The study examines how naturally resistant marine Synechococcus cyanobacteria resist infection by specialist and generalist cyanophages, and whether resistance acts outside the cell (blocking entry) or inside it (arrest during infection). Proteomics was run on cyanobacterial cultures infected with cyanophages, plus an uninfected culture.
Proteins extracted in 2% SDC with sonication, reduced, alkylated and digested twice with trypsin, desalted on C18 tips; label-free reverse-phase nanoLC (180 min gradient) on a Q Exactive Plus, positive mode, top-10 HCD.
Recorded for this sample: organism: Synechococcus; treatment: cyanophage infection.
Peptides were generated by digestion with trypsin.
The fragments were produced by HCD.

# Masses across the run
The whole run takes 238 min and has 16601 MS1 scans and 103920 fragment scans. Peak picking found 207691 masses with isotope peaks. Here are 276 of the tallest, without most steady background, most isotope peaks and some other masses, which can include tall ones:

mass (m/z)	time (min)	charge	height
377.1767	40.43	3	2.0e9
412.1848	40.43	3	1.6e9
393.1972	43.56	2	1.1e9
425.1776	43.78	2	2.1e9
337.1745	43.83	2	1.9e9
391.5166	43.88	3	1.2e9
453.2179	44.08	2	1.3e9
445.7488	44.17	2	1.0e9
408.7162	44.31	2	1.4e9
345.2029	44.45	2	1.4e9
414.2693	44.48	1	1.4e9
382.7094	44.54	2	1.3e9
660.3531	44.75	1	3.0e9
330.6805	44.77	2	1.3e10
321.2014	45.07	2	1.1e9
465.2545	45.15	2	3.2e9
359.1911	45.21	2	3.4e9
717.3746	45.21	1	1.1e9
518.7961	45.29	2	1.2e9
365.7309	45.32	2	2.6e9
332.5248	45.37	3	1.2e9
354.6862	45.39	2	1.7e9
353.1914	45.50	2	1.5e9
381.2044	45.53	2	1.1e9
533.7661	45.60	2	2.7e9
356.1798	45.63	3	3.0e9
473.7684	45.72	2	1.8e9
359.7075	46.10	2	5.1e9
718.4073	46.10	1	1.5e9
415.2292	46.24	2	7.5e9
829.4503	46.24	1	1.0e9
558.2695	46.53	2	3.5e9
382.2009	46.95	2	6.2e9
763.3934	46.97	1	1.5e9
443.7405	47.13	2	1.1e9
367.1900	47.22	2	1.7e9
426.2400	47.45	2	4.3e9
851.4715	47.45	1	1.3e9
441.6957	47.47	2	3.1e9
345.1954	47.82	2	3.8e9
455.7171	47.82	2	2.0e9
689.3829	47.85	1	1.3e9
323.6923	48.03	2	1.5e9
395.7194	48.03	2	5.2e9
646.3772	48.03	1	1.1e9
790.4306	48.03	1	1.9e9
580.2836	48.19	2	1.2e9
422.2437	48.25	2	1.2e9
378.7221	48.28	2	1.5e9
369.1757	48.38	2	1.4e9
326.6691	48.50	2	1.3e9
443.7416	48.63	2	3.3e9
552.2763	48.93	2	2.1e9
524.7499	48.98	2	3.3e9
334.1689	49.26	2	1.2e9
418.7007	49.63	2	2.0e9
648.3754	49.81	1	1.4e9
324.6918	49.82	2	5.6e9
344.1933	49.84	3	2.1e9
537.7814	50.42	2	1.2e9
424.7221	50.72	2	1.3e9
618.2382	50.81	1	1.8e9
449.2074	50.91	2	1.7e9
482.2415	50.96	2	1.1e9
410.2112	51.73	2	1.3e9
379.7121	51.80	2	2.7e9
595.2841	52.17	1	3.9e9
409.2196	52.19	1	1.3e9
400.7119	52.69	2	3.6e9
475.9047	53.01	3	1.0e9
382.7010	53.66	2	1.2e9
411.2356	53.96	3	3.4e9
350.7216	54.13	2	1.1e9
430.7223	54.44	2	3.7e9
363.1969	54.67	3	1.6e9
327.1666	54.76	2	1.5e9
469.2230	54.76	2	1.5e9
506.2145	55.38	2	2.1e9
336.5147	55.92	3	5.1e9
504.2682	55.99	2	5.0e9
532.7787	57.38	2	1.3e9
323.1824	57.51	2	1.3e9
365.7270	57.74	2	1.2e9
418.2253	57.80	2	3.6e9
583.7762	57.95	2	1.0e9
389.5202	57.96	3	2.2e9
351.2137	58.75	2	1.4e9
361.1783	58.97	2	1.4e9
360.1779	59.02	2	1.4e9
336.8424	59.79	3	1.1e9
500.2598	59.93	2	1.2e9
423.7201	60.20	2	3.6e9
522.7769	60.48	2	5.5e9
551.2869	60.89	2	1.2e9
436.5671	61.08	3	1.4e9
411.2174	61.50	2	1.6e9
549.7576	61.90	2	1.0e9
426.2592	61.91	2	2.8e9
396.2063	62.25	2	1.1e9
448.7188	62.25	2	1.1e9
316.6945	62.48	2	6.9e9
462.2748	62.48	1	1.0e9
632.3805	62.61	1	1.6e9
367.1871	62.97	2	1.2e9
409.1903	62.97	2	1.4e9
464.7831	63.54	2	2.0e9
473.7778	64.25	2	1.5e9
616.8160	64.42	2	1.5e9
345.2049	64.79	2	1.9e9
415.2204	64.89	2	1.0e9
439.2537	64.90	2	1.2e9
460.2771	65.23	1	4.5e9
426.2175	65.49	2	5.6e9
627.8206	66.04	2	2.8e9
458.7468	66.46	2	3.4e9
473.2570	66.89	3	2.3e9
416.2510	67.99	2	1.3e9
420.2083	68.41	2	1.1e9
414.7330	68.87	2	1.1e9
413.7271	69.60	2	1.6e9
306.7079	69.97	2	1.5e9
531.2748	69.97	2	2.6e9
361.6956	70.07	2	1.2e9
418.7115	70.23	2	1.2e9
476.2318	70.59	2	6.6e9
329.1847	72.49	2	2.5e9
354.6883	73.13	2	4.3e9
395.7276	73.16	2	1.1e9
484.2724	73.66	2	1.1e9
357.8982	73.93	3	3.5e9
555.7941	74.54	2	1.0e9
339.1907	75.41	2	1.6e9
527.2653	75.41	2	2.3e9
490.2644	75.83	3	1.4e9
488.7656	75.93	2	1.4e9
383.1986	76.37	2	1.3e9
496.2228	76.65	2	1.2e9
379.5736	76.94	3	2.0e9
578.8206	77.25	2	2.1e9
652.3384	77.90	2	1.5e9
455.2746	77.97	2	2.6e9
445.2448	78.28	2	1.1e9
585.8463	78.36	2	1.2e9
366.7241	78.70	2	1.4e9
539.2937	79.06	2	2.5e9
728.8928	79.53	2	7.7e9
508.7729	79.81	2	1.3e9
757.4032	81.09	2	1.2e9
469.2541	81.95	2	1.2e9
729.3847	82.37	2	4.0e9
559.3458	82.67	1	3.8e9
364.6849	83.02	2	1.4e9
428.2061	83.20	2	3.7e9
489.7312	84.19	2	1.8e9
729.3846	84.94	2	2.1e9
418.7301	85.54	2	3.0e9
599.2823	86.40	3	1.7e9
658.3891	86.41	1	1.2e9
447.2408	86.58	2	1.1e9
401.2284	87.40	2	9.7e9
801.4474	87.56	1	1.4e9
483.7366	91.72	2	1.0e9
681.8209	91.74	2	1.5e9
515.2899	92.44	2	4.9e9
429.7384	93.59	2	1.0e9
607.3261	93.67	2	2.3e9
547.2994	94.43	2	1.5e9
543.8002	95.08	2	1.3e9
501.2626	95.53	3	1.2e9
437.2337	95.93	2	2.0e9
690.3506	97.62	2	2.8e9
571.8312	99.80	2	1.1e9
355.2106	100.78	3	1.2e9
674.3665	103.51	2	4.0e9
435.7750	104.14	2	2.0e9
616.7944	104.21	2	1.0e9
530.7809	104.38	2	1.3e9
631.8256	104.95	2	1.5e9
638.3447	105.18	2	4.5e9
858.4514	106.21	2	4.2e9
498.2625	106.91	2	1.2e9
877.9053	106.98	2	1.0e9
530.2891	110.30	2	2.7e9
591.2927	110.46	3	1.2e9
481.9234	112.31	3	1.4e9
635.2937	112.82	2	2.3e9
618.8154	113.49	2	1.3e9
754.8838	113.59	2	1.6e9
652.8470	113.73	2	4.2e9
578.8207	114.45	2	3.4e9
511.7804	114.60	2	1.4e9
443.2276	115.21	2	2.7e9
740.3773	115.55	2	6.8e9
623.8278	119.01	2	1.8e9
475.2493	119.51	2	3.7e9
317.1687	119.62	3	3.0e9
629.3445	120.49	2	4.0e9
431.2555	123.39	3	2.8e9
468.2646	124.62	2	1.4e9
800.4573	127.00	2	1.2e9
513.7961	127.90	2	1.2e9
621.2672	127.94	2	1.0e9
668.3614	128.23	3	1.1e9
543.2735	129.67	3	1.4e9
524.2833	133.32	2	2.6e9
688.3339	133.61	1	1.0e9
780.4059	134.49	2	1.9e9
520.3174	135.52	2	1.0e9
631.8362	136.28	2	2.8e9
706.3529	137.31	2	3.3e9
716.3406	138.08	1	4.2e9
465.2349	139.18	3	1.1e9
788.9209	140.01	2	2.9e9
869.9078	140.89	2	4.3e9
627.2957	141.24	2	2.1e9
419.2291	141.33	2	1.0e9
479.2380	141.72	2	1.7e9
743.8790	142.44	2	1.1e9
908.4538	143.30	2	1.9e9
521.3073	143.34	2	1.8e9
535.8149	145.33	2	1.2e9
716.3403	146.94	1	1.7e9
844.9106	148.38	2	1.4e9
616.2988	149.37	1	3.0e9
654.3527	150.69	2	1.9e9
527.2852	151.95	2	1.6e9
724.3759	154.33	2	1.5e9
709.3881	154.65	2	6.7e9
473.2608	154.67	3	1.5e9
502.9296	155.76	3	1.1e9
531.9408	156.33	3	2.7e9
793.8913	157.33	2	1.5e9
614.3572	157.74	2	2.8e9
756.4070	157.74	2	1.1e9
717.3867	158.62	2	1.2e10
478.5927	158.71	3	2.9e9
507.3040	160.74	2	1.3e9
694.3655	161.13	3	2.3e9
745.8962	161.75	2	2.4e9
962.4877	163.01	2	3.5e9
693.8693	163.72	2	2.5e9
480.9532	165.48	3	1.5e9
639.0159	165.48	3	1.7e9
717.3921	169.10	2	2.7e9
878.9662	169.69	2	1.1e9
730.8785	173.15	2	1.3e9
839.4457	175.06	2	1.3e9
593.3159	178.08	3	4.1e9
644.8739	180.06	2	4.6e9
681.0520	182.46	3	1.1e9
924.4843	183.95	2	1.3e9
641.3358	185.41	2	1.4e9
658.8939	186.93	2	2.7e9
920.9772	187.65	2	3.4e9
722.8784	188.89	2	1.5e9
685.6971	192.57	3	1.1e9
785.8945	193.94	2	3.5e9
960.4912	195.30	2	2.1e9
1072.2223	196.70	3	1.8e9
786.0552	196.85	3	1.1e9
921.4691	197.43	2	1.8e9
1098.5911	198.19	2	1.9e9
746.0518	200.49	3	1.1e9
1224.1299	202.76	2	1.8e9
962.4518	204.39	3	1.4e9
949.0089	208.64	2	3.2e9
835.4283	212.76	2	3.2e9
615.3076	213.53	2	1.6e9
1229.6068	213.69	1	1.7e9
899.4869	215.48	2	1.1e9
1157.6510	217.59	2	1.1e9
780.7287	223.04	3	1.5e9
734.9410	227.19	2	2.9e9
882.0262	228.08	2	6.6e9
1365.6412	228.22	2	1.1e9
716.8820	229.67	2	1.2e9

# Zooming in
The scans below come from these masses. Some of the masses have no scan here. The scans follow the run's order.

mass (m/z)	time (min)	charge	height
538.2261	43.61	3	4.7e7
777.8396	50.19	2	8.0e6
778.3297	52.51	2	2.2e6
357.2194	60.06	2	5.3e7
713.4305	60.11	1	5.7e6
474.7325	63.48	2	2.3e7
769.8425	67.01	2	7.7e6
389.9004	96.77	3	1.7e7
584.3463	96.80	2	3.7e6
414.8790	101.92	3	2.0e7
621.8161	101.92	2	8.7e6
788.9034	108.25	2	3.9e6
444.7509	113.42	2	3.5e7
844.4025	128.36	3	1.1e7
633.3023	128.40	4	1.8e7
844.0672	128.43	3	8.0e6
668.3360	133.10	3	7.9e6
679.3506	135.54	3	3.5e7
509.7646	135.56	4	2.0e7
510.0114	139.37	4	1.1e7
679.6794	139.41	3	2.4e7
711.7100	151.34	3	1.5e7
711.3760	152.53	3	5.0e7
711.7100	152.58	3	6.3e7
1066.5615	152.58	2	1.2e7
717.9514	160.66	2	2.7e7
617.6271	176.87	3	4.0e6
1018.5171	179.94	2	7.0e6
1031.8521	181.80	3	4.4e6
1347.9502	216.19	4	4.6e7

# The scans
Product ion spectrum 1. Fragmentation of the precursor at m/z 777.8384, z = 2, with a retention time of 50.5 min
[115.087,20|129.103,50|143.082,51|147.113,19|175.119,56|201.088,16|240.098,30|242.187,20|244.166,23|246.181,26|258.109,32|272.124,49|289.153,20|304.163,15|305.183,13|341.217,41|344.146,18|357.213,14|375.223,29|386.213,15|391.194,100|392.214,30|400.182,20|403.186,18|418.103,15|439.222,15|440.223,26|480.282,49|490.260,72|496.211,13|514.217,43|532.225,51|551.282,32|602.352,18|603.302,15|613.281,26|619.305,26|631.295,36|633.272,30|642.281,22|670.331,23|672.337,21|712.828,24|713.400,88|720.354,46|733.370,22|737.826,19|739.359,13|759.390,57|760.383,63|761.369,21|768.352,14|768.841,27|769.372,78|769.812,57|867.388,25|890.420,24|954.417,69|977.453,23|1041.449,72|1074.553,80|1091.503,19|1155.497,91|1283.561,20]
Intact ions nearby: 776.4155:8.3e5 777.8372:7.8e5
Peak annotations:
  391.194 y3
  1155.497 y10
  490.260 y4
  1041.449 y9
  954.417 y8
  175.119 y1
  143.082 b2
  272.124 b3
  720.354 y6
  633.272 y11-H2O^2
  768.841 precursor-H2O^2
  619.305 y5
  867.388 y7
  890.420 y8-CH4SO
  977.453 y9-CH4SO
  642.281 y11^2
  400.182 b4
  115.087 a2
  1283.561 y11
  1091.503 y10-CH4SO
  304.163 y2
  496.211 b5-H2O
Ranked matches:
* AAEQNSSM[Oxidation]TEVSER 99%

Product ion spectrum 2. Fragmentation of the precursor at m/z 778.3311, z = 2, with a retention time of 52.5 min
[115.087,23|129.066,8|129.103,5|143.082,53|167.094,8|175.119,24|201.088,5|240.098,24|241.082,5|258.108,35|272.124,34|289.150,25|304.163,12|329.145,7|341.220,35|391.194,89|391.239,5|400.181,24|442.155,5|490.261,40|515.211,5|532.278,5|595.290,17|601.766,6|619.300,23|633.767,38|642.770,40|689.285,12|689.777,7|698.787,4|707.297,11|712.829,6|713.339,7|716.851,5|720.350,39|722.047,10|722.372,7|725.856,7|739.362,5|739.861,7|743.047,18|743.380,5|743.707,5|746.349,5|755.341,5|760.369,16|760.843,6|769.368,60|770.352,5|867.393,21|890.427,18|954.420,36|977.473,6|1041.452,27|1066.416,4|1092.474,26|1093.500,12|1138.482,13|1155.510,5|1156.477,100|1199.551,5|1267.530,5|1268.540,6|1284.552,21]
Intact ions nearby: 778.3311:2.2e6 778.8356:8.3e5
Compared with scan 1, the neutral mass is about 0.99 Da heavier. The peaks in common include scan 1's y2, y3, y4, y5, y6, y7, y8 and y9. Shifted by that mass, divided by the ion's charge: that scan's y10 to 1156.477, y11 to 1284.552, y11^2 to 642.770.
Peak annotations:
  1156.477 y10
  391.194 y3
  143.082 b2
  642.770 y11^2
  490.261 y4
  720.350 y6
  633.767 y11-H2O^2
  954.420 y8
  258.108 internal EQ
  272.124 b3
  1041.452 y9
  1092.474 y10-CH4SO
  240.098 internal EQ-H2O
  175.119 y1
  400.181 b4
  619.300 y5
  115.087 a2
  1284.552 y11
  867.393 y7
  890.427 y8-CH4SO
  1138.482 y10-H2O
  304.163 y2
  689.285 b7
  707.297 y12^2
  329.145 internal AEQ
  1268.540 y11-NH3+i
  201.088 internal AE
  1267.530 y11-NH3
  515.211 b5
  1066.416 b10
  698.787 y12-NH3^2
Ranked matches:
* AAEQN[Deamidated]SSM[Oxidation]TEVSER 99%

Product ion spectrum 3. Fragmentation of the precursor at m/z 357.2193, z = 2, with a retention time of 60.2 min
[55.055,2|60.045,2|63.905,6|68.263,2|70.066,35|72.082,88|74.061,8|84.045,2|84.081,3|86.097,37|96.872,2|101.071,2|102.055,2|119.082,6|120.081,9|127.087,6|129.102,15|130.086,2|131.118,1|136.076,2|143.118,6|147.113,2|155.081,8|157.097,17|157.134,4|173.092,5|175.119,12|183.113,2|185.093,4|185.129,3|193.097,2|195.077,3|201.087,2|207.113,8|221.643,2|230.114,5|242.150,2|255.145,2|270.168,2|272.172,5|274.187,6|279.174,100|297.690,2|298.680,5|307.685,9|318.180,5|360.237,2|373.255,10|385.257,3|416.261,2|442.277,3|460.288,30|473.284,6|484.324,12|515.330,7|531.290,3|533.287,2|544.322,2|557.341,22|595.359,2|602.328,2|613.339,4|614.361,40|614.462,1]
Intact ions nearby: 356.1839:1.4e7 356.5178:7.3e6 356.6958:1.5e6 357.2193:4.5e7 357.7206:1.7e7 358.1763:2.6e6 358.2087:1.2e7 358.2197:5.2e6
Peak annotations:
  279.174 y5^2
  72.082 imm V
  614.361 y6
  70.066 imm P
  460.288 y4
  557.341 y5
  157.097 b2
  129.102 a2
  175.119 y1
  373.255 y3
  307.685 y6^2
  155.081 internal GP
  274.187 y2
  127.087 internal GP-CO
  298.680 y6-H2O^2
  185.093 internal PS
  442.277 y4-H2O
  221.643 y4-H2O^2
  60.045 imm S
  270.168 y5-H2O^2
Ranked matches:
* VGPSVVR 99%

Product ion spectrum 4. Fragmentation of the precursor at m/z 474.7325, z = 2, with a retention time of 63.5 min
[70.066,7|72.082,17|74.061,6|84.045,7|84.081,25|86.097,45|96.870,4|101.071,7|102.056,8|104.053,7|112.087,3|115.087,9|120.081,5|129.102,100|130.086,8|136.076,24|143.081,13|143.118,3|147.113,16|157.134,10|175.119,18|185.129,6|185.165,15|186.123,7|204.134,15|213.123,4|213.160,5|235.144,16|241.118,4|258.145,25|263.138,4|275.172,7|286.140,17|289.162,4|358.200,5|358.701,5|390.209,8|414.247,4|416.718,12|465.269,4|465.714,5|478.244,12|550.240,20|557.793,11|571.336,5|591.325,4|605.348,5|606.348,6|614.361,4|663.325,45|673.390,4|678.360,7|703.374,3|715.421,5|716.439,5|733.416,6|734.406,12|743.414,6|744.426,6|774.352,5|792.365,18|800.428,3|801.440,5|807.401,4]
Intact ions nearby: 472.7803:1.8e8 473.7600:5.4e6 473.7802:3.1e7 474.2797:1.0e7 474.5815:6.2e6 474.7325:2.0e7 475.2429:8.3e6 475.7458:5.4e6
Peak annotations:
  129.102 a1
  663.325 y6
  86.097 imm L/I
  258.145 a2
  550.240 y5
  792.365 y7
  175.119 y1
  72.082 imm V
  286.140 b2
  390.209 y4
  102.056 imm E
  84.045 imm E-H2O
  74.061 imm T
  774.352 b7
  289.162 y3
  112.087 imm R-NH3
Ranked matches:
* [Carbamidomethyl]-VELC[Carbamidomethyl]TGGR 85%
* something else 15%

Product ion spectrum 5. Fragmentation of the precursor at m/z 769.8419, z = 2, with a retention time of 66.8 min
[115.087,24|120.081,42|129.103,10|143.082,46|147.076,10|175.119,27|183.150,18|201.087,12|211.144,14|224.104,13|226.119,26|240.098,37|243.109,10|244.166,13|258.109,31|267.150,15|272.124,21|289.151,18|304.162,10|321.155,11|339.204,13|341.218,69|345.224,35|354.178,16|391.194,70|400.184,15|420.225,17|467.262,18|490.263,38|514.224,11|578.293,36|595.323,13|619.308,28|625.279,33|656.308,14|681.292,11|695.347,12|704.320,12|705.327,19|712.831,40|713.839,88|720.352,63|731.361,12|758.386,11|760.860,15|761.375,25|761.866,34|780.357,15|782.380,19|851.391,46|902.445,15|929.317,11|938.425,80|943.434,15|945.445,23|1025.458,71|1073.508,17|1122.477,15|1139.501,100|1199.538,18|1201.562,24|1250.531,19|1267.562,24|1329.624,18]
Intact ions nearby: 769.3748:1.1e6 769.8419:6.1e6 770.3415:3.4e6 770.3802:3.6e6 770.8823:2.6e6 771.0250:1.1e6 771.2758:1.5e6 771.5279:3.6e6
Against scan 1, the neutral mass is about 15.99 Da lighter. The peaks in common include scan 1's b3, b4, y1, y2, y3, y4, y5 and y6. Shifted by that mass: that scan's y7 to 851.391, y8 to 938.425, y9 to 1025.458, y10 to 1139.501, y11 to 1267.562.
Peak annotations:
  1139.501 y10
  938.425 y8
  1025.458 y9
  391.194 y3
  720.352 y6
  851.391 y7
  143.082 b2
  490.263 y4
  240.098 internal EQ-H2O
  625.279 y11-H2O^2
  258.109 internal EQ
  619.308 y5
  175.119 y1
  1267.562 y11
  115.087 a2
  272.124 b3
  1250.531 y11-NH3
  1122.477 y10-NH3
  400.184 b4
  201.087 internal AE
  514.224 b5
  243.109 internal QN
  304.162 y2
Ranked matches:
* AAEQNSSMTEVSER 99%

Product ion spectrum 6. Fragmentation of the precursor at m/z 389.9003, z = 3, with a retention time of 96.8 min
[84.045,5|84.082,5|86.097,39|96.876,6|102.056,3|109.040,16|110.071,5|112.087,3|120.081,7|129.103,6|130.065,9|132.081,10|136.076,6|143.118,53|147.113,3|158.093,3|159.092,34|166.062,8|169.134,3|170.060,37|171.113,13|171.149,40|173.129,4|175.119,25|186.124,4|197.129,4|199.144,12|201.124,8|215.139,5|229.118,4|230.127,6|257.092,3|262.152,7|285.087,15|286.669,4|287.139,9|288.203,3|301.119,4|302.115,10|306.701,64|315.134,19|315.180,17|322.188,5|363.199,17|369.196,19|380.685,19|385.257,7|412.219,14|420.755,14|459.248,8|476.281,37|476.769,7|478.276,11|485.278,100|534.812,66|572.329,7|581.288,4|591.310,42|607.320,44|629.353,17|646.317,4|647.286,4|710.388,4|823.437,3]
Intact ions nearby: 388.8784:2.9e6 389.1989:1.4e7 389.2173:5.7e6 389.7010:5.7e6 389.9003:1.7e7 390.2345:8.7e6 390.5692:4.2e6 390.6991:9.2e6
Peak annotations:
  485.278 y8^2
  534.812 y9^2
  306.701 y5^2
  171.149 a2
  86.097 imm L/I
  175.119 y1
  420.755 y7^2
  199.144 b2
  201.124 internal VE-CO
  476.769 y8-NH3^2
  385.257 y3
  84.045 imm E-H2O
  229.118 internal VE
  710.388 y6-NH3
  102.056 imm E
  288.203 y2
  158.093 y1-NH3
  112.087 imm R-NH3
Ranked matches:
* VVELDARPLR 99%

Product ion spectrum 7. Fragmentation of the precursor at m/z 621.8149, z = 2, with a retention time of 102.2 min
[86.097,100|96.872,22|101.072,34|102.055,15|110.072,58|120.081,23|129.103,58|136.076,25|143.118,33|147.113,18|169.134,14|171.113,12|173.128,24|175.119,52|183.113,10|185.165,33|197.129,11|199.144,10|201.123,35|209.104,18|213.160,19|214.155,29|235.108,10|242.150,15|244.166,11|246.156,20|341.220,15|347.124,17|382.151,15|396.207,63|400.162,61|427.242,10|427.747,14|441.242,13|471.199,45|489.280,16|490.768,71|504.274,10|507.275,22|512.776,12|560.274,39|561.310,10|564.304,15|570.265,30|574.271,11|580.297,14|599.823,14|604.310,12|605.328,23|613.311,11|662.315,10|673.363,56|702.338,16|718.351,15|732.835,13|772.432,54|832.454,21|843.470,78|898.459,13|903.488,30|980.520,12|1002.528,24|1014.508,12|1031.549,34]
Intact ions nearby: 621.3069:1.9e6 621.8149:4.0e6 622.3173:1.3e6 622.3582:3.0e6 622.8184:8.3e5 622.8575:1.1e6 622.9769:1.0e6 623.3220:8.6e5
Peak annotations:
  86.097 imm L/I
  843.470 y8
  490.768 y9^2
  400.162 b3
  110.072 imm H
  673.363 y6
  772.432 y7
  175.119 y1
  471.199 b4
  560.274 y5
  101.072 imm Q
  185.165 internal VI-CO
  143.118 internal AV-CO
  570.265 b5
  120.081 imm F
  246.156 y2
  213.160 internal VI
  209.104 internal HA
  341.220 internal AVIG
  102.055 imm E
  564.304 y10^2
  382.151 b3-H2O
  171.113 internal AV
  980.520 y9
  235.108 a2
Ranked matches:
* DFHAVIGQEAR 99%

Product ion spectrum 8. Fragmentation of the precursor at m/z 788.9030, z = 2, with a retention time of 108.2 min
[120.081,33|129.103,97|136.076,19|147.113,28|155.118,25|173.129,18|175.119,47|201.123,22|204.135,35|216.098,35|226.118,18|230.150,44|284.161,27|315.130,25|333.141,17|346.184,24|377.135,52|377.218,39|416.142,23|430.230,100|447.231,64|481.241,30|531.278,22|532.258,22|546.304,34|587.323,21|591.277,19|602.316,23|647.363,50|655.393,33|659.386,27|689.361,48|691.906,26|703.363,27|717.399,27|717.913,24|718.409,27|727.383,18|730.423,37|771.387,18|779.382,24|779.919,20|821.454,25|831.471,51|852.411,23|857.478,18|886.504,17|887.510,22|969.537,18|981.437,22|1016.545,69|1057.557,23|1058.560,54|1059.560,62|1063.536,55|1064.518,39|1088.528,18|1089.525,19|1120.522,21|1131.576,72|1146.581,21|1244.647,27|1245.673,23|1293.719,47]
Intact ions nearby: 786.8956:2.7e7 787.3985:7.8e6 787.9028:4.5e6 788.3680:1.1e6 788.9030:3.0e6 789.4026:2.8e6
Peak annotations:
  1131.576 y12
  1016.545 y11
  447.231 y5
  831.471 y9
  175.119 y1
  730.423 y8
  216.098 internal TGG
  546.304 y6
  659.386 y7
  315.130 b4-H2O
  346.184 y4
  333.141 b4
Ranked matches:
* SSASLDGQTALVTGGGR 99%

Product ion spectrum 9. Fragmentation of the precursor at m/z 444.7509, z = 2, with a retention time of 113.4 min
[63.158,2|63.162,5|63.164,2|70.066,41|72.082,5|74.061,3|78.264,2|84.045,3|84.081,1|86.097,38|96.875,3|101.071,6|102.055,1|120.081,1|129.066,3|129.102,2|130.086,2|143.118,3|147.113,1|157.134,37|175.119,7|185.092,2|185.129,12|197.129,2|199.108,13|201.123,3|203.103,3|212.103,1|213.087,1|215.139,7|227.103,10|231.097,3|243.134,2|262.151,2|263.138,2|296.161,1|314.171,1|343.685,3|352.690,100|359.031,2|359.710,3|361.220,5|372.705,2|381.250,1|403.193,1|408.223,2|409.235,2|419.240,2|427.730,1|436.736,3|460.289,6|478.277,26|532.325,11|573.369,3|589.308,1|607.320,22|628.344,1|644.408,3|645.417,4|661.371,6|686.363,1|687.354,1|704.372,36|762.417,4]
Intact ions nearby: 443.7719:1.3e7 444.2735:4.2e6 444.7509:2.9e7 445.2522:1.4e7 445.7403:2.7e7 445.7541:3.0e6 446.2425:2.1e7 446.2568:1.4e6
Peak annotations:
  352.690 y6^2
  70.066 imm P
  86.097 imm L/I
  157.134 a2
  704.372 y6
  478.277 y4
  607.320 y5
  199.108 internal PE-CO
  185.129 b2
  227.103 internal PE
  175.119 y1
  72.082 imm V
  84.045 imm E-H2O
  343.685 y6-H2O^2
  409.235 y7^2
  120.081 imm F
  102.055 imm E
  686.363 y6-H2O
  589.308 y5-H2O
Ranked matches:
* ALPEGFVR 98%
Probably mixed in: ELALVVSR/2 at m/z 443.77, with b2 243.134, y2 262.151, b3 314.171, y3 361.220, y4 460.289, y5 573.369, y6 644.408

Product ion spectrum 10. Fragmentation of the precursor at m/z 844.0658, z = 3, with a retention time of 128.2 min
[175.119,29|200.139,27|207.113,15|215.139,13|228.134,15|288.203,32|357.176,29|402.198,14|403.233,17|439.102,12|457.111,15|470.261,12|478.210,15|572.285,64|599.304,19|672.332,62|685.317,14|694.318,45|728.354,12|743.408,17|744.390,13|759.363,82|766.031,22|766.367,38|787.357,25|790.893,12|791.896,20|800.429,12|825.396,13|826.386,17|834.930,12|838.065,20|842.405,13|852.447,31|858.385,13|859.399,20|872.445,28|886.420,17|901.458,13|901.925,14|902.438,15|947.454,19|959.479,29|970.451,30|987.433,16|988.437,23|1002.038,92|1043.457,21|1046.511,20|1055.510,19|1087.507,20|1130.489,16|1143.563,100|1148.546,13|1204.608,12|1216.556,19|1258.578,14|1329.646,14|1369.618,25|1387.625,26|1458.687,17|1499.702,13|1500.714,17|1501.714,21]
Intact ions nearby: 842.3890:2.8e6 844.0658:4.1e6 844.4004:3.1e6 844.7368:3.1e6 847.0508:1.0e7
Peak annotations:
  1143.563 y11
  759.363 y7
  572.285 y11^2
  672.332 y6
  694.318 b12^2
  766.367 y21^3+i
  970.451 y18^2
  959.479 y9
  175.119 y1
  872.445 y8
  1387.625 b12
  1369.618 b12-H2O
  766.031 y21^3
  1043.457 b9
  838.065 precursor-H2O^3
  1046.511 y10
  1055.510 y20^2
  403.233 y3
  886.420 b16^2
  1130.489 b10
  478.210 b4
  207.113 a2
  685.317 b12-H2O^2
  1258.578 b11
  901.925 y17^2
  1148.546 y21^2
  728.354 b6
Ranked matches:
* AYWGLHDEASKEPSSISPGDVER 99%

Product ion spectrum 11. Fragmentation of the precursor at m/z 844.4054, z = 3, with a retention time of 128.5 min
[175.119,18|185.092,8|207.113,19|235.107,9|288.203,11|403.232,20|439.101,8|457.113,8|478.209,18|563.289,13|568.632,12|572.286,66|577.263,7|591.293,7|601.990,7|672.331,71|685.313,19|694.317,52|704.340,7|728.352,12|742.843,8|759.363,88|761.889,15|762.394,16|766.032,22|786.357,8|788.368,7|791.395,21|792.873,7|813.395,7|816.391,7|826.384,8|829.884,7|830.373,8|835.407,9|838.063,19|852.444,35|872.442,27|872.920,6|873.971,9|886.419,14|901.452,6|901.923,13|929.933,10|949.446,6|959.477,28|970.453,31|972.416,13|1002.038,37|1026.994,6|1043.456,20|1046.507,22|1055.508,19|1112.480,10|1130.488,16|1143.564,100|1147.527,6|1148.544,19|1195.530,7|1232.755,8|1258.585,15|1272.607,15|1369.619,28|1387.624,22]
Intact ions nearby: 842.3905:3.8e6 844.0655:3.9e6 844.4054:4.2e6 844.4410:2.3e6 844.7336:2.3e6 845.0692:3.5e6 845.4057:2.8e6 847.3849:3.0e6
Peak annotations:
  1143.564 y11
  759.363 y7
  672.331 y6
  572.286 y11^2
  694.317 b12^2
  970.453 y18^2
  1369.619 b12-H2O
  959.477 y9
  872.442 y8
  766.032 y21^3
  1046.507 y10
  1387.624 b12
  1043.456 b9
  403.232 y3
  685.313 b12-H2O^2
  1148.544 y21^2
  1055.508 y20^2
  207.113 a2
  838.063 precursor-H2O^3
  175.119 y1
  478.209 b4
  1130.488 b10
  1258.585 b11
  1272.607 y12
  886.419 b16^2
  901.923 y17^2
  972.416 b8
  728.352 b6
  929.933 b17^2
  1112.480 b10-H2O
  835.407 y16-H2O^2
  235.107 b2
  185.092 internal PS
  786.357 b14^2
  742.843 b13^2
  591.293 b5
  1026.994 y19^2
Ranked matches:
* AYWGLHDEASKEPSSISPGDVER picked at isotope +1 99%

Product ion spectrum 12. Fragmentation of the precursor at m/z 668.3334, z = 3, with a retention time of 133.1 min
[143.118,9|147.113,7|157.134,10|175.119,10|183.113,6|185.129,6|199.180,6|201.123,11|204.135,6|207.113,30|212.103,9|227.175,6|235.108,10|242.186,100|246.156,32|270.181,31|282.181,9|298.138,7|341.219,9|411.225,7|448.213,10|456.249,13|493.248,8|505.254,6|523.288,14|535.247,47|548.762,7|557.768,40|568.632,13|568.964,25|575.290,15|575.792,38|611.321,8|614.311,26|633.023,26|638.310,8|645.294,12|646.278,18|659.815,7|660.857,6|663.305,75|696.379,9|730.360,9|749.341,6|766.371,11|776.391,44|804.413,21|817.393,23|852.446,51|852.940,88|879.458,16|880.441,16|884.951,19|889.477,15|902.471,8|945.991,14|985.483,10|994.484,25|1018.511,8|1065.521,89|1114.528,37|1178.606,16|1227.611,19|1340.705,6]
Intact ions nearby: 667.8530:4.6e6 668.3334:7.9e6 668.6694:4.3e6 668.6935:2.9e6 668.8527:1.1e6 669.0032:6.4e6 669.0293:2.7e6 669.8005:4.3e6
Peak annotations:
  663.305 y6
  535.247 y5
  776.391 y7
  557.768 b12^2
  1114.528 b12
  246.156 y2
  207.113 a2
  614.311 b13^2
  817.393 b9
  1227.611 b13
  884.951 y18^2
  646.278 y6-NH3
  889.477 y8
  645.294 y6-H2O
  235.108 b2
  448.213 y4
  985.483 b11
  175.119 y1
  730.360 b8
  493.248 b11^2
  1018.511 y9
  298.138 internal PAE
  411.225 internal PAEL
  548.762 b12-H2O^2
  505.254 b5
  1340.705 b14
Ranked matches:
* SFGGRPGASPAELLQSSDAR 90%

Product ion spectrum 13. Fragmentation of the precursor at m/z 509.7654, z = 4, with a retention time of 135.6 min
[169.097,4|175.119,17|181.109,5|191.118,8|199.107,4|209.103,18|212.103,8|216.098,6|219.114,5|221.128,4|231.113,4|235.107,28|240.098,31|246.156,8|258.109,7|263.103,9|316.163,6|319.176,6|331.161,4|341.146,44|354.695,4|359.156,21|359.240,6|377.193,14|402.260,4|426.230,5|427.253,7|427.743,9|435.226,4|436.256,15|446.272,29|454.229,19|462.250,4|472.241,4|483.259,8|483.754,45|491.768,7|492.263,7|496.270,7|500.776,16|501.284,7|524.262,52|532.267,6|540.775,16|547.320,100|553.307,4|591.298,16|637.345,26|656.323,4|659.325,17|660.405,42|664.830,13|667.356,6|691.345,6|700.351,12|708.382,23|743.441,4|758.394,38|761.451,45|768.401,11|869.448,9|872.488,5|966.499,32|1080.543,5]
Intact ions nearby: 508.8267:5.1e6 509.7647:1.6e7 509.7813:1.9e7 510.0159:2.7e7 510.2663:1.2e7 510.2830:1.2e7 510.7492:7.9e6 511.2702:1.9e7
Peak annotations:
  524.262 b5
  483.754 y8^2
  966.499 y8
  637.345 b6
  708.382 b7
  209.103 b2
  175.119 y1
  540.775 y9^2
  591.298 y10^2
  377.193 b4
  664.830 y11^2
  700.351 y12^2
  768.401 y6
  869.448 y7
  496.270 a5
  667.356 y5
  316.163 internal PAF
  532.267 y9-NH3^2
  319.176 b6^2
  691.345 y12-H2O^2
  1080.543 y9
  181.109 a2
  435.226 y7^2
  354.695 b7^2
  553.307 y4
  656.323 y11-NH3^2
Ranked matches:
* HAPAFLAFTNPTTNSYKR 99%

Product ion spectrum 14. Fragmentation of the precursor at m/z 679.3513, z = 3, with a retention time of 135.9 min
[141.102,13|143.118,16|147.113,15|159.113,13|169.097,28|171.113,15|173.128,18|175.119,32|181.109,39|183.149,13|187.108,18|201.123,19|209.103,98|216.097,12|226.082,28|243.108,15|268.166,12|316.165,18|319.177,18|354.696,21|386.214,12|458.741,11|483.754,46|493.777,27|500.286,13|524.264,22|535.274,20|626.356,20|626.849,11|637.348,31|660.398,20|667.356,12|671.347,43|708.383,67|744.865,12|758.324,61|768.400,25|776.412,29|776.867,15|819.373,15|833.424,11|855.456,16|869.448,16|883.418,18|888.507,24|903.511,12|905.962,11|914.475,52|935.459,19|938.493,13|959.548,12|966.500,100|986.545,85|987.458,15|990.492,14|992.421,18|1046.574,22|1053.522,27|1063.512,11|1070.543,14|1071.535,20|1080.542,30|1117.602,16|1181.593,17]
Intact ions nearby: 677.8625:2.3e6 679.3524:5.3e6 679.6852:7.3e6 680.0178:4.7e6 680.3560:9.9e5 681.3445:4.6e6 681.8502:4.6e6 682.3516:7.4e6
The same neutral mass as scan 13, in a different charge state and at about the same time. The peaks in common include scan 13's b7^2, y1, y5, y6, y7, y8, y8^2 and y9.
Peak annotations:
  966.500 y8
  209.103 b2
  708.383 b7
  914.475 y16^2
  483.754 y8^2
  181.109 a2
  175.119 y1
  637.348 b6
  1080.542 y9
  169.097 internal AP
  1053.522 b10-NH3
  768.400 y6
  524.264 b5
  354.696 b7^2
  319.177 b6^2
  316.165 internal PAF
  1181.593 y10
  855.456 b8
  869.448 y7
  1070.543 b10
  500.286 internal PAFLA
  938.493 b9-H2O
  141.102 internal AP-CO
  216.097 internal TN
  667.356 y5
  1063.512 y9-NH3
  905.962 y16-NH3^2
Ranked matches:
* HAPAFLAFTNPTTNSYKR 99%

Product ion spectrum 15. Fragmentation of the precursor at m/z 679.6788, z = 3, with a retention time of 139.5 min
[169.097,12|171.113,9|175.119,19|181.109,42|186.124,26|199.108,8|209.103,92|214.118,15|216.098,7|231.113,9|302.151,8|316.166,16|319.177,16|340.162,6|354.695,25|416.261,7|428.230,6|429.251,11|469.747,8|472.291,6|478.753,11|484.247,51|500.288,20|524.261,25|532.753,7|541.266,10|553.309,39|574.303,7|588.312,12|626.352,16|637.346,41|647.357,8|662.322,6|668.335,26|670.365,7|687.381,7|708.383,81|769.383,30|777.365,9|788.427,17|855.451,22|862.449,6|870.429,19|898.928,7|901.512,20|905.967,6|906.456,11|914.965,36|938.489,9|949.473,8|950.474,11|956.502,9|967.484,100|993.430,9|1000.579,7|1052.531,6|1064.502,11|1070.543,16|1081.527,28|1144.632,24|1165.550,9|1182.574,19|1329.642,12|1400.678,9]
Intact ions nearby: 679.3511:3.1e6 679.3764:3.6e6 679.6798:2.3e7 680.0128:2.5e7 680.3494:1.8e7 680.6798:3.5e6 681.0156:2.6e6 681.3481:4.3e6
Relative to scan 13, this peptide measures about 0.98 Da heavier. Shared peaks include scan 13's b2, b5, b6, b6^2, b7, b7^2, y1 and y4. Shifted by that mass, divided by the ion's charge: that scan's y5 to 668.335, y6 to 769.383, y7 to 870.429, y8 to 967.484, y8^2 to 484.247.
Peak annotations:
  967.484 y8
  209.103 b2
  708.383 b7
  484.247 y8^2
  181.109 a2
  637.346 b6
  553.309 y4
  914.965 y16^2
  769.383 y6
  1081.527 y9
  668.335 y5
  354.695 b7^2
  524.261 b5
  855.451 b8
  500.288 internal PAFLA
  1182.574 y10
  870.429 y7
  175.119 y1
  319.177 b6^2
  1070.543 b10
  316.166 internal PAF
  169.097 internal AP
  1329.642 y11
  906.456 y16-NH3^2
  429.251 internal PAFL
  478.753 b9^2
  1064.502 y9-NH3
  541.266 y9^2
  777.365 b15-H2O^2
  171.113 internal PT-CO
  1165.550 y10-NH3
  956.502 b9
  1400.678 y12
  938.489 b9-H2O
  949.473 y8-H2O
  199.108 internal PT
  469.747 b9-H2O^2
  647.357 internal PAFLAF
  532.753 y9-NH3^2
  216.098 internal TN
  428.230 b8^2
  1052.531 b10-H2O
  905.967 y16-H2O^2
Ranked matches:
* HAPAFLAFTNPTTN[Deamidated]SYKR 99%

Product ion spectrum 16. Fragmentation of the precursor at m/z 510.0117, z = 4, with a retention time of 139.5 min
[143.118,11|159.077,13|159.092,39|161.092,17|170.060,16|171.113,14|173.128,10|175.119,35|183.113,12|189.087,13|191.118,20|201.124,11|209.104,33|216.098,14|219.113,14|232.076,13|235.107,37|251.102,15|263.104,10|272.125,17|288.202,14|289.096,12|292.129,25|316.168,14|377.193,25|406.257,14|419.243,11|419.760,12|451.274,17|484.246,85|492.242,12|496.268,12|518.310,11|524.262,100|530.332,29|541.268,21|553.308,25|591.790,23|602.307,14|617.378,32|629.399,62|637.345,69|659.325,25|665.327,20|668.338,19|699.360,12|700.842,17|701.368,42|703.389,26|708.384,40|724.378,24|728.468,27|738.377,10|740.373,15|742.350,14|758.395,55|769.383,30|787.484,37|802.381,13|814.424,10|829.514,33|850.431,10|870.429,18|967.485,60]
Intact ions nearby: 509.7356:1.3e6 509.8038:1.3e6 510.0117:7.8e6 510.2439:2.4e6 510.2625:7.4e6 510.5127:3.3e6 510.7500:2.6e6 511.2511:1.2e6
The same neutral mass as scan 15, at another charge and at about the same time. Shared peaks include scan 15's y1, y4, y5, y6, y7, y8, y8^2 and y9^2.
Peak annotations:
  524.262 b5
  484.246 y8^2
  637.345 b6
  967.485 y8
  708.384 b7
  175.119 y1
  209.104 b2
  769.383 y6
  377.193 b4
  553.308 y4
  591.790 y10^2
  541.268 y9^2
  665.327 y11^2
  668.338 y5
  870.429 y7
  700.842 y12^2
  316.168 internal PAF
  496.268 a5
Ranked matches:
* HAPAFLAFTNPTTN[Deamidated]SYKR 99%

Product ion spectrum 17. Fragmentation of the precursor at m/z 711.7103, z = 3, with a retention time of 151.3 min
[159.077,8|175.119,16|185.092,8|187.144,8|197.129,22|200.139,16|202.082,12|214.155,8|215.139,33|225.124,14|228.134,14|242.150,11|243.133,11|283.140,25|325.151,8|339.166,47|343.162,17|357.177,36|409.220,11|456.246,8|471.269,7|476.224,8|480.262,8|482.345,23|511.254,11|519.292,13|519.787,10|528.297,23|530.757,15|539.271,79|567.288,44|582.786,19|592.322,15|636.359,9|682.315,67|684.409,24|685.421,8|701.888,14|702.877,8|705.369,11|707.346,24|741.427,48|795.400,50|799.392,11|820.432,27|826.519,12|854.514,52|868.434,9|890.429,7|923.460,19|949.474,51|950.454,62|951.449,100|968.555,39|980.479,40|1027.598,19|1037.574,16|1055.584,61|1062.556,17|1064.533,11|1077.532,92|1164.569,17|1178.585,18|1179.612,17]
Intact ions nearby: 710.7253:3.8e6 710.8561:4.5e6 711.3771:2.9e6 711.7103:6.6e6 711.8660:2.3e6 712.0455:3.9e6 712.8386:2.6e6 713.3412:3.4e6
Peak annotations:
  1077.532 y10
  539.271 y10^2
  682.315 y6
  1055.584 b10
  854.514 b8
  795.400 y7
  741.427 b7
  567.288 y5
  980.479 y9
  968.555 b9
  357.177 internal QLD
  283.140 internal PGQ
  684.409 b6
  528.297 b10^2
  482.345 b4
  923.460 y8
  582.786 y11^2
  1164.569 y11
  175.119 y1
  1037.574 b10-H2O
  200.139 internal LN-CO
  530.757 y10-NH3^2
  228.134 internal LN
  519.292 b10-H2O^2
  202.082 internal NS
  826.519 a8
  705.369 precursor-H2O^3
  409.220 y3
  242.150 internal QL
  511.254 internal PGQLD
  519.787 b10-NH3^2
  185.092 internal SP
  159.077 internal SA
  214.155 internal QL-CO
  480.262 y4
Ranked matches:
* RLLVSN[Deamidated]GLNSPGQLDSASFR picked at isotope +1 90%

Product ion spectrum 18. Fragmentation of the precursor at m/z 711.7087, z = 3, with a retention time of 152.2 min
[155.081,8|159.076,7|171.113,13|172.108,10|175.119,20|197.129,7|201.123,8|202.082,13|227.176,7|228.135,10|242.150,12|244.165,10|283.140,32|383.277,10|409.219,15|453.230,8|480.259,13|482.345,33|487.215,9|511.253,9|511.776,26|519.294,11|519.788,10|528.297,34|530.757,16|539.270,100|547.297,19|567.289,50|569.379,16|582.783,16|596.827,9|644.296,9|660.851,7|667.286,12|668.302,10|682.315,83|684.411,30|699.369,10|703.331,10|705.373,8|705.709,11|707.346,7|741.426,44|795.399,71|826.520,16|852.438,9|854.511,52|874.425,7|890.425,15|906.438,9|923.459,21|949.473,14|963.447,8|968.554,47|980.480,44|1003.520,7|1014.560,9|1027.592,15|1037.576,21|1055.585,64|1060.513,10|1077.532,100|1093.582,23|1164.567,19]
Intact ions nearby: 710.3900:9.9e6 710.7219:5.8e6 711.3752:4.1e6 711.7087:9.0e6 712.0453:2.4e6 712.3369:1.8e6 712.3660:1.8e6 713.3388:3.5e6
Peak annotations:
  539.270 y10^2
  1077.532 y10
  682.315 y6
  795.399 y7
  1055.585 b10
  854.511 b8
  567.289 y5
  968.554 b9
  741.426 b7
  980.480 y9
  528.297 b10^2
  482.345 b4
  283.140 internal PGQ
  684.411 b6
  923.459 y8
  1037.576 b10-H2O
  175.119 y1
  1164.567 y11
  530.757 y10-NH3^2
  582.783 y11^2
  826.520 a8
  569.379 b5
  409.219 y3
  1027.592 a10
  171.113 internal GL
  480.259 y4
  202.082 internal NS
  242.150 internal QL
  705.709 precursor-H2O^3+i
  519.294 b10-H2O^2
  519.788 b10-NH3^2
  228.135 internal LN
  383.277 b3
  1060.513 y10-NH3
  511.253 internal PGQLD
  906.438 y8-NH3
  963.447 y9-NH3
  155.081 internal PG
  453.230 y8-H2O^2
  705.373 precursor-H2O^3
  660.851 b13-NH3^2
  159.076 internal SA
  227.176 internal LL
Ranked matches:
* RLLVSN[Deamidated]GLNSPGQLDSASFR picked at isotope +1 90%

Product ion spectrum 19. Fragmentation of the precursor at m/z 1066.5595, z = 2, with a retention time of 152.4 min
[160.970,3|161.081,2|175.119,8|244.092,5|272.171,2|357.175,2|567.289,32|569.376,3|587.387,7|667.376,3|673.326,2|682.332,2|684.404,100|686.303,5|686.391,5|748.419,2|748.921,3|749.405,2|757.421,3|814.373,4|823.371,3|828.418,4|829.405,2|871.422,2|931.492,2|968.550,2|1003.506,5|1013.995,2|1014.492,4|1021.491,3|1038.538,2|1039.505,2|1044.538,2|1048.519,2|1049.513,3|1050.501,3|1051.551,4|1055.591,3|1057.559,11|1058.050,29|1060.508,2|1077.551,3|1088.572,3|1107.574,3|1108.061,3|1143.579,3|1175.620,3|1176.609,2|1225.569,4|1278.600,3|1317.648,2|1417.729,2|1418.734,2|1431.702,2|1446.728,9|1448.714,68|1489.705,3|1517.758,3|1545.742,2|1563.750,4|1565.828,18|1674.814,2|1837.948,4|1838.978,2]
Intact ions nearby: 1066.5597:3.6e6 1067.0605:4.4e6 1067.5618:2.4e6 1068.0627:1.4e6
Peak annotations:
  684.404 b6
  1448.714 y14
  567.289 y5
  1058.050 precursor-NH3^2
  1565.828 b15
  1057.559 precursor-H2O^2
  175.119 y1
  1563.750 y15
  1278.600 y12
  569.376 b5
  1055.591 b10
  667.376 b6-NH3
  1545.742 y15-H2O
  1431.702 y14-NH3
  1060.508 y10-NH3
  357.175 internal QLD
  968.550 b9
Ranked matches:
* RLLVSN[Deamidated]GLNSPGQLDSASFR 90%

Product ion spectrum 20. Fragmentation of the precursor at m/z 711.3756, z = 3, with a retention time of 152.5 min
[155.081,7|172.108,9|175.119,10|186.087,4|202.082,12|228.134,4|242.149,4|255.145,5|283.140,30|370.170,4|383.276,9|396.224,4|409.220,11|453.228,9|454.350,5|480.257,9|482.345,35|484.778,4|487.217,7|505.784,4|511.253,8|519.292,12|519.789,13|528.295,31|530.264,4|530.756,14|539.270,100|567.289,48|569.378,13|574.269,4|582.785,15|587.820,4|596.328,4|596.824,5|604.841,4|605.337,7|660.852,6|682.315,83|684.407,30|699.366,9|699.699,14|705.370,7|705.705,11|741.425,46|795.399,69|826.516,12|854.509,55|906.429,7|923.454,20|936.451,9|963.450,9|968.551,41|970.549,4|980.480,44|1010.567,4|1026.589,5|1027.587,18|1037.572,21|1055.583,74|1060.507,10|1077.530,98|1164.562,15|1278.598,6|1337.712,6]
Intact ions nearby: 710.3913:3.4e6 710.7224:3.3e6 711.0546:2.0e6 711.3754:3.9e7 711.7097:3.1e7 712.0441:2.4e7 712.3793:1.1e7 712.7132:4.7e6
Same neutral mass as scan 19, in a different charge state and at about the same time. The peaks in common include scan 19's b5, b6, b9, b10, y1, y5 and y12.
Peak annotations:
  539.270 y10^2
  1077.530 y10
  682.315 y6
  1055.583 b10
  795.399 y7
  854.509 b8
  567.289 y5
  741.425 b7
  980.480 y9
  968.551 b9
  482.345 b4
  528.295 b10^2
  283.140 internal PGQ
  684.407 b6
  1037.572 b10-H2O
  923.454 y8
  1027.587 a10
  1164.562 y11
  582.785 y11^2
  530.756 y10-NH3^2
  569.378 b5
  519.789 b10-H2O^2+i
  826.516 a8
  202.082 internal NS
  519.292 b10-H2O^2
  705.705 precursor-NH3^3
  409.220 y3
  175.119 y1
  1060.507 y10-NH3
  383.276 b3
  453.228 y8-H2O^2
  480.257 y4
  963.450 y9-NH3
  511.253 internal PGQLD
  705.370 precursor-H2O^3
  906.429 y8-NH3
  155.081 internal PG
  605.337 b12^2
  1337.712 b13
  660.852 b13-NH3^2
  1278.598 y12
  454.350 a4
  596.824 b12-NH3^2
  370.170 internal SPGQ
  530.264 y10-H2O^2
  242.149 internal QL
  228.134 internal LN
  396.224 internal PGQL
  186.087 internal GQ
  484.778 b9^2
  596.328 b12-H2O^2
  574.269 y11-NH3^2
Ranked matches:
* RLLVSN[Deamidated]GLNSPGQLDSASFR 99%

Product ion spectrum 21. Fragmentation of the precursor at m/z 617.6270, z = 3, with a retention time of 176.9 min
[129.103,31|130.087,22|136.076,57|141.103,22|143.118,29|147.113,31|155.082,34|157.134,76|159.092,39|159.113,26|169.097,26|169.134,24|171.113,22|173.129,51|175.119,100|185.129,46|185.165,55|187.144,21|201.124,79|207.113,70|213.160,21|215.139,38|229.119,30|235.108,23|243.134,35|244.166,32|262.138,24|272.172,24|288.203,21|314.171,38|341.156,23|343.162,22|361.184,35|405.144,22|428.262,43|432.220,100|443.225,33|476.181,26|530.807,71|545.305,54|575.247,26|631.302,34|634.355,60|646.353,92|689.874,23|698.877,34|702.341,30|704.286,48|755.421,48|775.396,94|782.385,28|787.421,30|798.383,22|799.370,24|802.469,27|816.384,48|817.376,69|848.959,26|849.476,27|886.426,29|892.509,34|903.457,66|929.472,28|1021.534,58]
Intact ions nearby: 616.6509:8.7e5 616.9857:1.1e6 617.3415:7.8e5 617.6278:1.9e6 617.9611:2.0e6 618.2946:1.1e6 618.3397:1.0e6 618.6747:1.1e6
Peak annotations:
  432.220 y4
  175.119 y1
  775.396 y7
  646.353 y6
  817.376 b7
  903.457 y8
  545.305 y5
  704.286 b6
  361.184 y3
  443.225 y8-H2O^2
  886.426 y8-NH3
  476.181 b4
  575.247 b5
  799.370 b7-H2O
  405.144 b3
Ranked matches:
* M[Oxidation]EQAVELMQETLAADR 99%

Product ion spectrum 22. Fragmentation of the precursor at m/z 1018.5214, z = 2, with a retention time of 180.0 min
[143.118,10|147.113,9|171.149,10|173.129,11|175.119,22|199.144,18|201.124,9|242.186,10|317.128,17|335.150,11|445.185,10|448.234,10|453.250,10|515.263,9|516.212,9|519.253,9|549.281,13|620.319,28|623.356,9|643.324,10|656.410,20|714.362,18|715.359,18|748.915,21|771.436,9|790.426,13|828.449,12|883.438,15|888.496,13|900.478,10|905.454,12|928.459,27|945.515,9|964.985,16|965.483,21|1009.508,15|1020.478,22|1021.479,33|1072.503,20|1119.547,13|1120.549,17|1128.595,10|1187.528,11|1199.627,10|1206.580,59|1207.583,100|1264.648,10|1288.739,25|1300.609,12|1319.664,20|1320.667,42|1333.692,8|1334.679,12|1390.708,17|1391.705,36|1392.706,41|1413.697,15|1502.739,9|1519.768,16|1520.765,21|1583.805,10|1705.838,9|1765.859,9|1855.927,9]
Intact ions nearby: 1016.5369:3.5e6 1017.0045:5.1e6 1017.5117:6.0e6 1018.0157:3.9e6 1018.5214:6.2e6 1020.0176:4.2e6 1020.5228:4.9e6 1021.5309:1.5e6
Peak annotations:
  175.119 y1
  1072.503 y11
  1413.697 y14
  1300.609 y13
  1187.528 y12
  453.250 b6
  1583.805 y16
  519.253 y5
  623.356 b8
Ranked matches:
* APGGGIAVLLDGPQGVDGATDR 90%
Probably mixed in: VVMGQQAISVDDAVATLC[Carbamidomethyl]R/2 at m/z 1017.01, with b2 199.144, y2 335.150, y3 448.234, b5 515.263, y4 549.281, y5 620.319, b6 643.324, b7 714.362, y7 790.426, y8 905.454, y9 1020.478, y10 1119.547, y11 1206.580, y12 1319.664, y13 1390.708

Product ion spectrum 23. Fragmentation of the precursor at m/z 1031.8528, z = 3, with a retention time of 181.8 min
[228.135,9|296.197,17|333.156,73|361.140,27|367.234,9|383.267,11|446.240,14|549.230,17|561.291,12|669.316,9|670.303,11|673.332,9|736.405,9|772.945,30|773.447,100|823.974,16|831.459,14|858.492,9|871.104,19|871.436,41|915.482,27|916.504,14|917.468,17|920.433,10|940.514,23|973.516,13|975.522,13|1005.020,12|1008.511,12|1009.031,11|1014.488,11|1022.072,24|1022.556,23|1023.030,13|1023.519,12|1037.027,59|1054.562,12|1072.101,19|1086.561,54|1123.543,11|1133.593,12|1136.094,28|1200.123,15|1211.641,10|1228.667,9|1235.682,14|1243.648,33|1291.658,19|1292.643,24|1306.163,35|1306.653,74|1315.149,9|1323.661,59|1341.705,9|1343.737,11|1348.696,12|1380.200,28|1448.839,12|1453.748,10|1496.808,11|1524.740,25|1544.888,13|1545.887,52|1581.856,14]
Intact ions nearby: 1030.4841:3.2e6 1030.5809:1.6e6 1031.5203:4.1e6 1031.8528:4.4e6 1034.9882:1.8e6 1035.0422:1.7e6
Peak annotations:
  333.156 b3
  1323.661 y25^2
  1037.027 y20^2
  1086.561 y21^2
  1243.648 y24^2
  1380.200 y26^2
  1136.094 y22^2
  915.482 y17^2
  1291.658 y25-CH4SO^2
  1200.123 y23^2
  446.240 b4
  1008.511 y19^2
  1054.562 y21-CH4SO^2
  1005.020 y20-CH4SO^2
  1211.641 y24-CH4SO^2
  920.433 b8
  228.135 internal VGA
  736.405 y6
  1315.149 y25-NH3^2
Ranked matches:
* NAFIC[Carbamidomethyl]SQVVGADGAVLGVDRNPDM[Oxidation]LTLSR picked at isotope +2 90%

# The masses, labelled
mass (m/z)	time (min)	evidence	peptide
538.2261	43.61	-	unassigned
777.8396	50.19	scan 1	AAEQNSSM[Oxidation]TEVSER
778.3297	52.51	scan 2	AAEQN[Deamidated]SSM[Oxidation]TEVSER
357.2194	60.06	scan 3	VGPSVVR
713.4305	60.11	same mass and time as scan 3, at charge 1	VGPSVVR
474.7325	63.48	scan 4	[Carbamidomethyl]-VELC[Carbamidomethyl]TGGR
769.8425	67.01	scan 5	AAEQNSSMTEVSER
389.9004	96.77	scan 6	VVELDARPLR
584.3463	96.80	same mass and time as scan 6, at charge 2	VVELDARPLR
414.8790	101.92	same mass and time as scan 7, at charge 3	DFHAVIGQEAR
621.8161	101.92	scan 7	DFHAVIGQEAR
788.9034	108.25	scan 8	SSASLDGQTALVTGGGR
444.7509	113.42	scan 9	ALPEGFVR
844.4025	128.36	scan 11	AYWGLHDEASKEPSSISPGDVER picked at isotope +1
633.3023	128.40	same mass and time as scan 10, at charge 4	AYWGLHDEASKEPSSISPGDVER
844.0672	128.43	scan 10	AYWGLHDEASKEPSSISPGDVER
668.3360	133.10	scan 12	SFGGRPGASPAELLQSSDAR
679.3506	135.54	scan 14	HAPAFLAFTNPTTNSYKR
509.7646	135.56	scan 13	HAPAFLAFTNPTTNSYKR
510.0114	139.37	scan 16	HAPAFLAFTNPTTN[Deamidated]SYKR
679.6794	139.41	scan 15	HAPAFLAFTNPTTN[Deamidated]SYKR
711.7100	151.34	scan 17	RLLVSN[Deamidated]GLNSPGQLDSASFR picked at isotope +1
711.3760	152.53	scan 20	RLLVSN[Deamidated]GLNSPGQLDSASFR
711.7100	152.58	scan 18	RLLVSN[Deamidated]GLNSPGQLDSASFR picked at isotope +1
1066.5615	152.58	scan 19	RLLVSN[Deamidated]GLNSPGQLDSASFR
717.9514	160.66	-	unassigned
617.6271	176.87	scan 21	M[Oxidation]EQAVELMQETLAADR
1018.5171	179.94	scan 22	APGGGIAVLLDGPQGVDGATDR
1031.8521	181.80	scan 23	NAFIC[Carbamidomethyl]SQVVGADGAVLGVDRNPDM[Oxidation]LTLSR picked at isotope +2
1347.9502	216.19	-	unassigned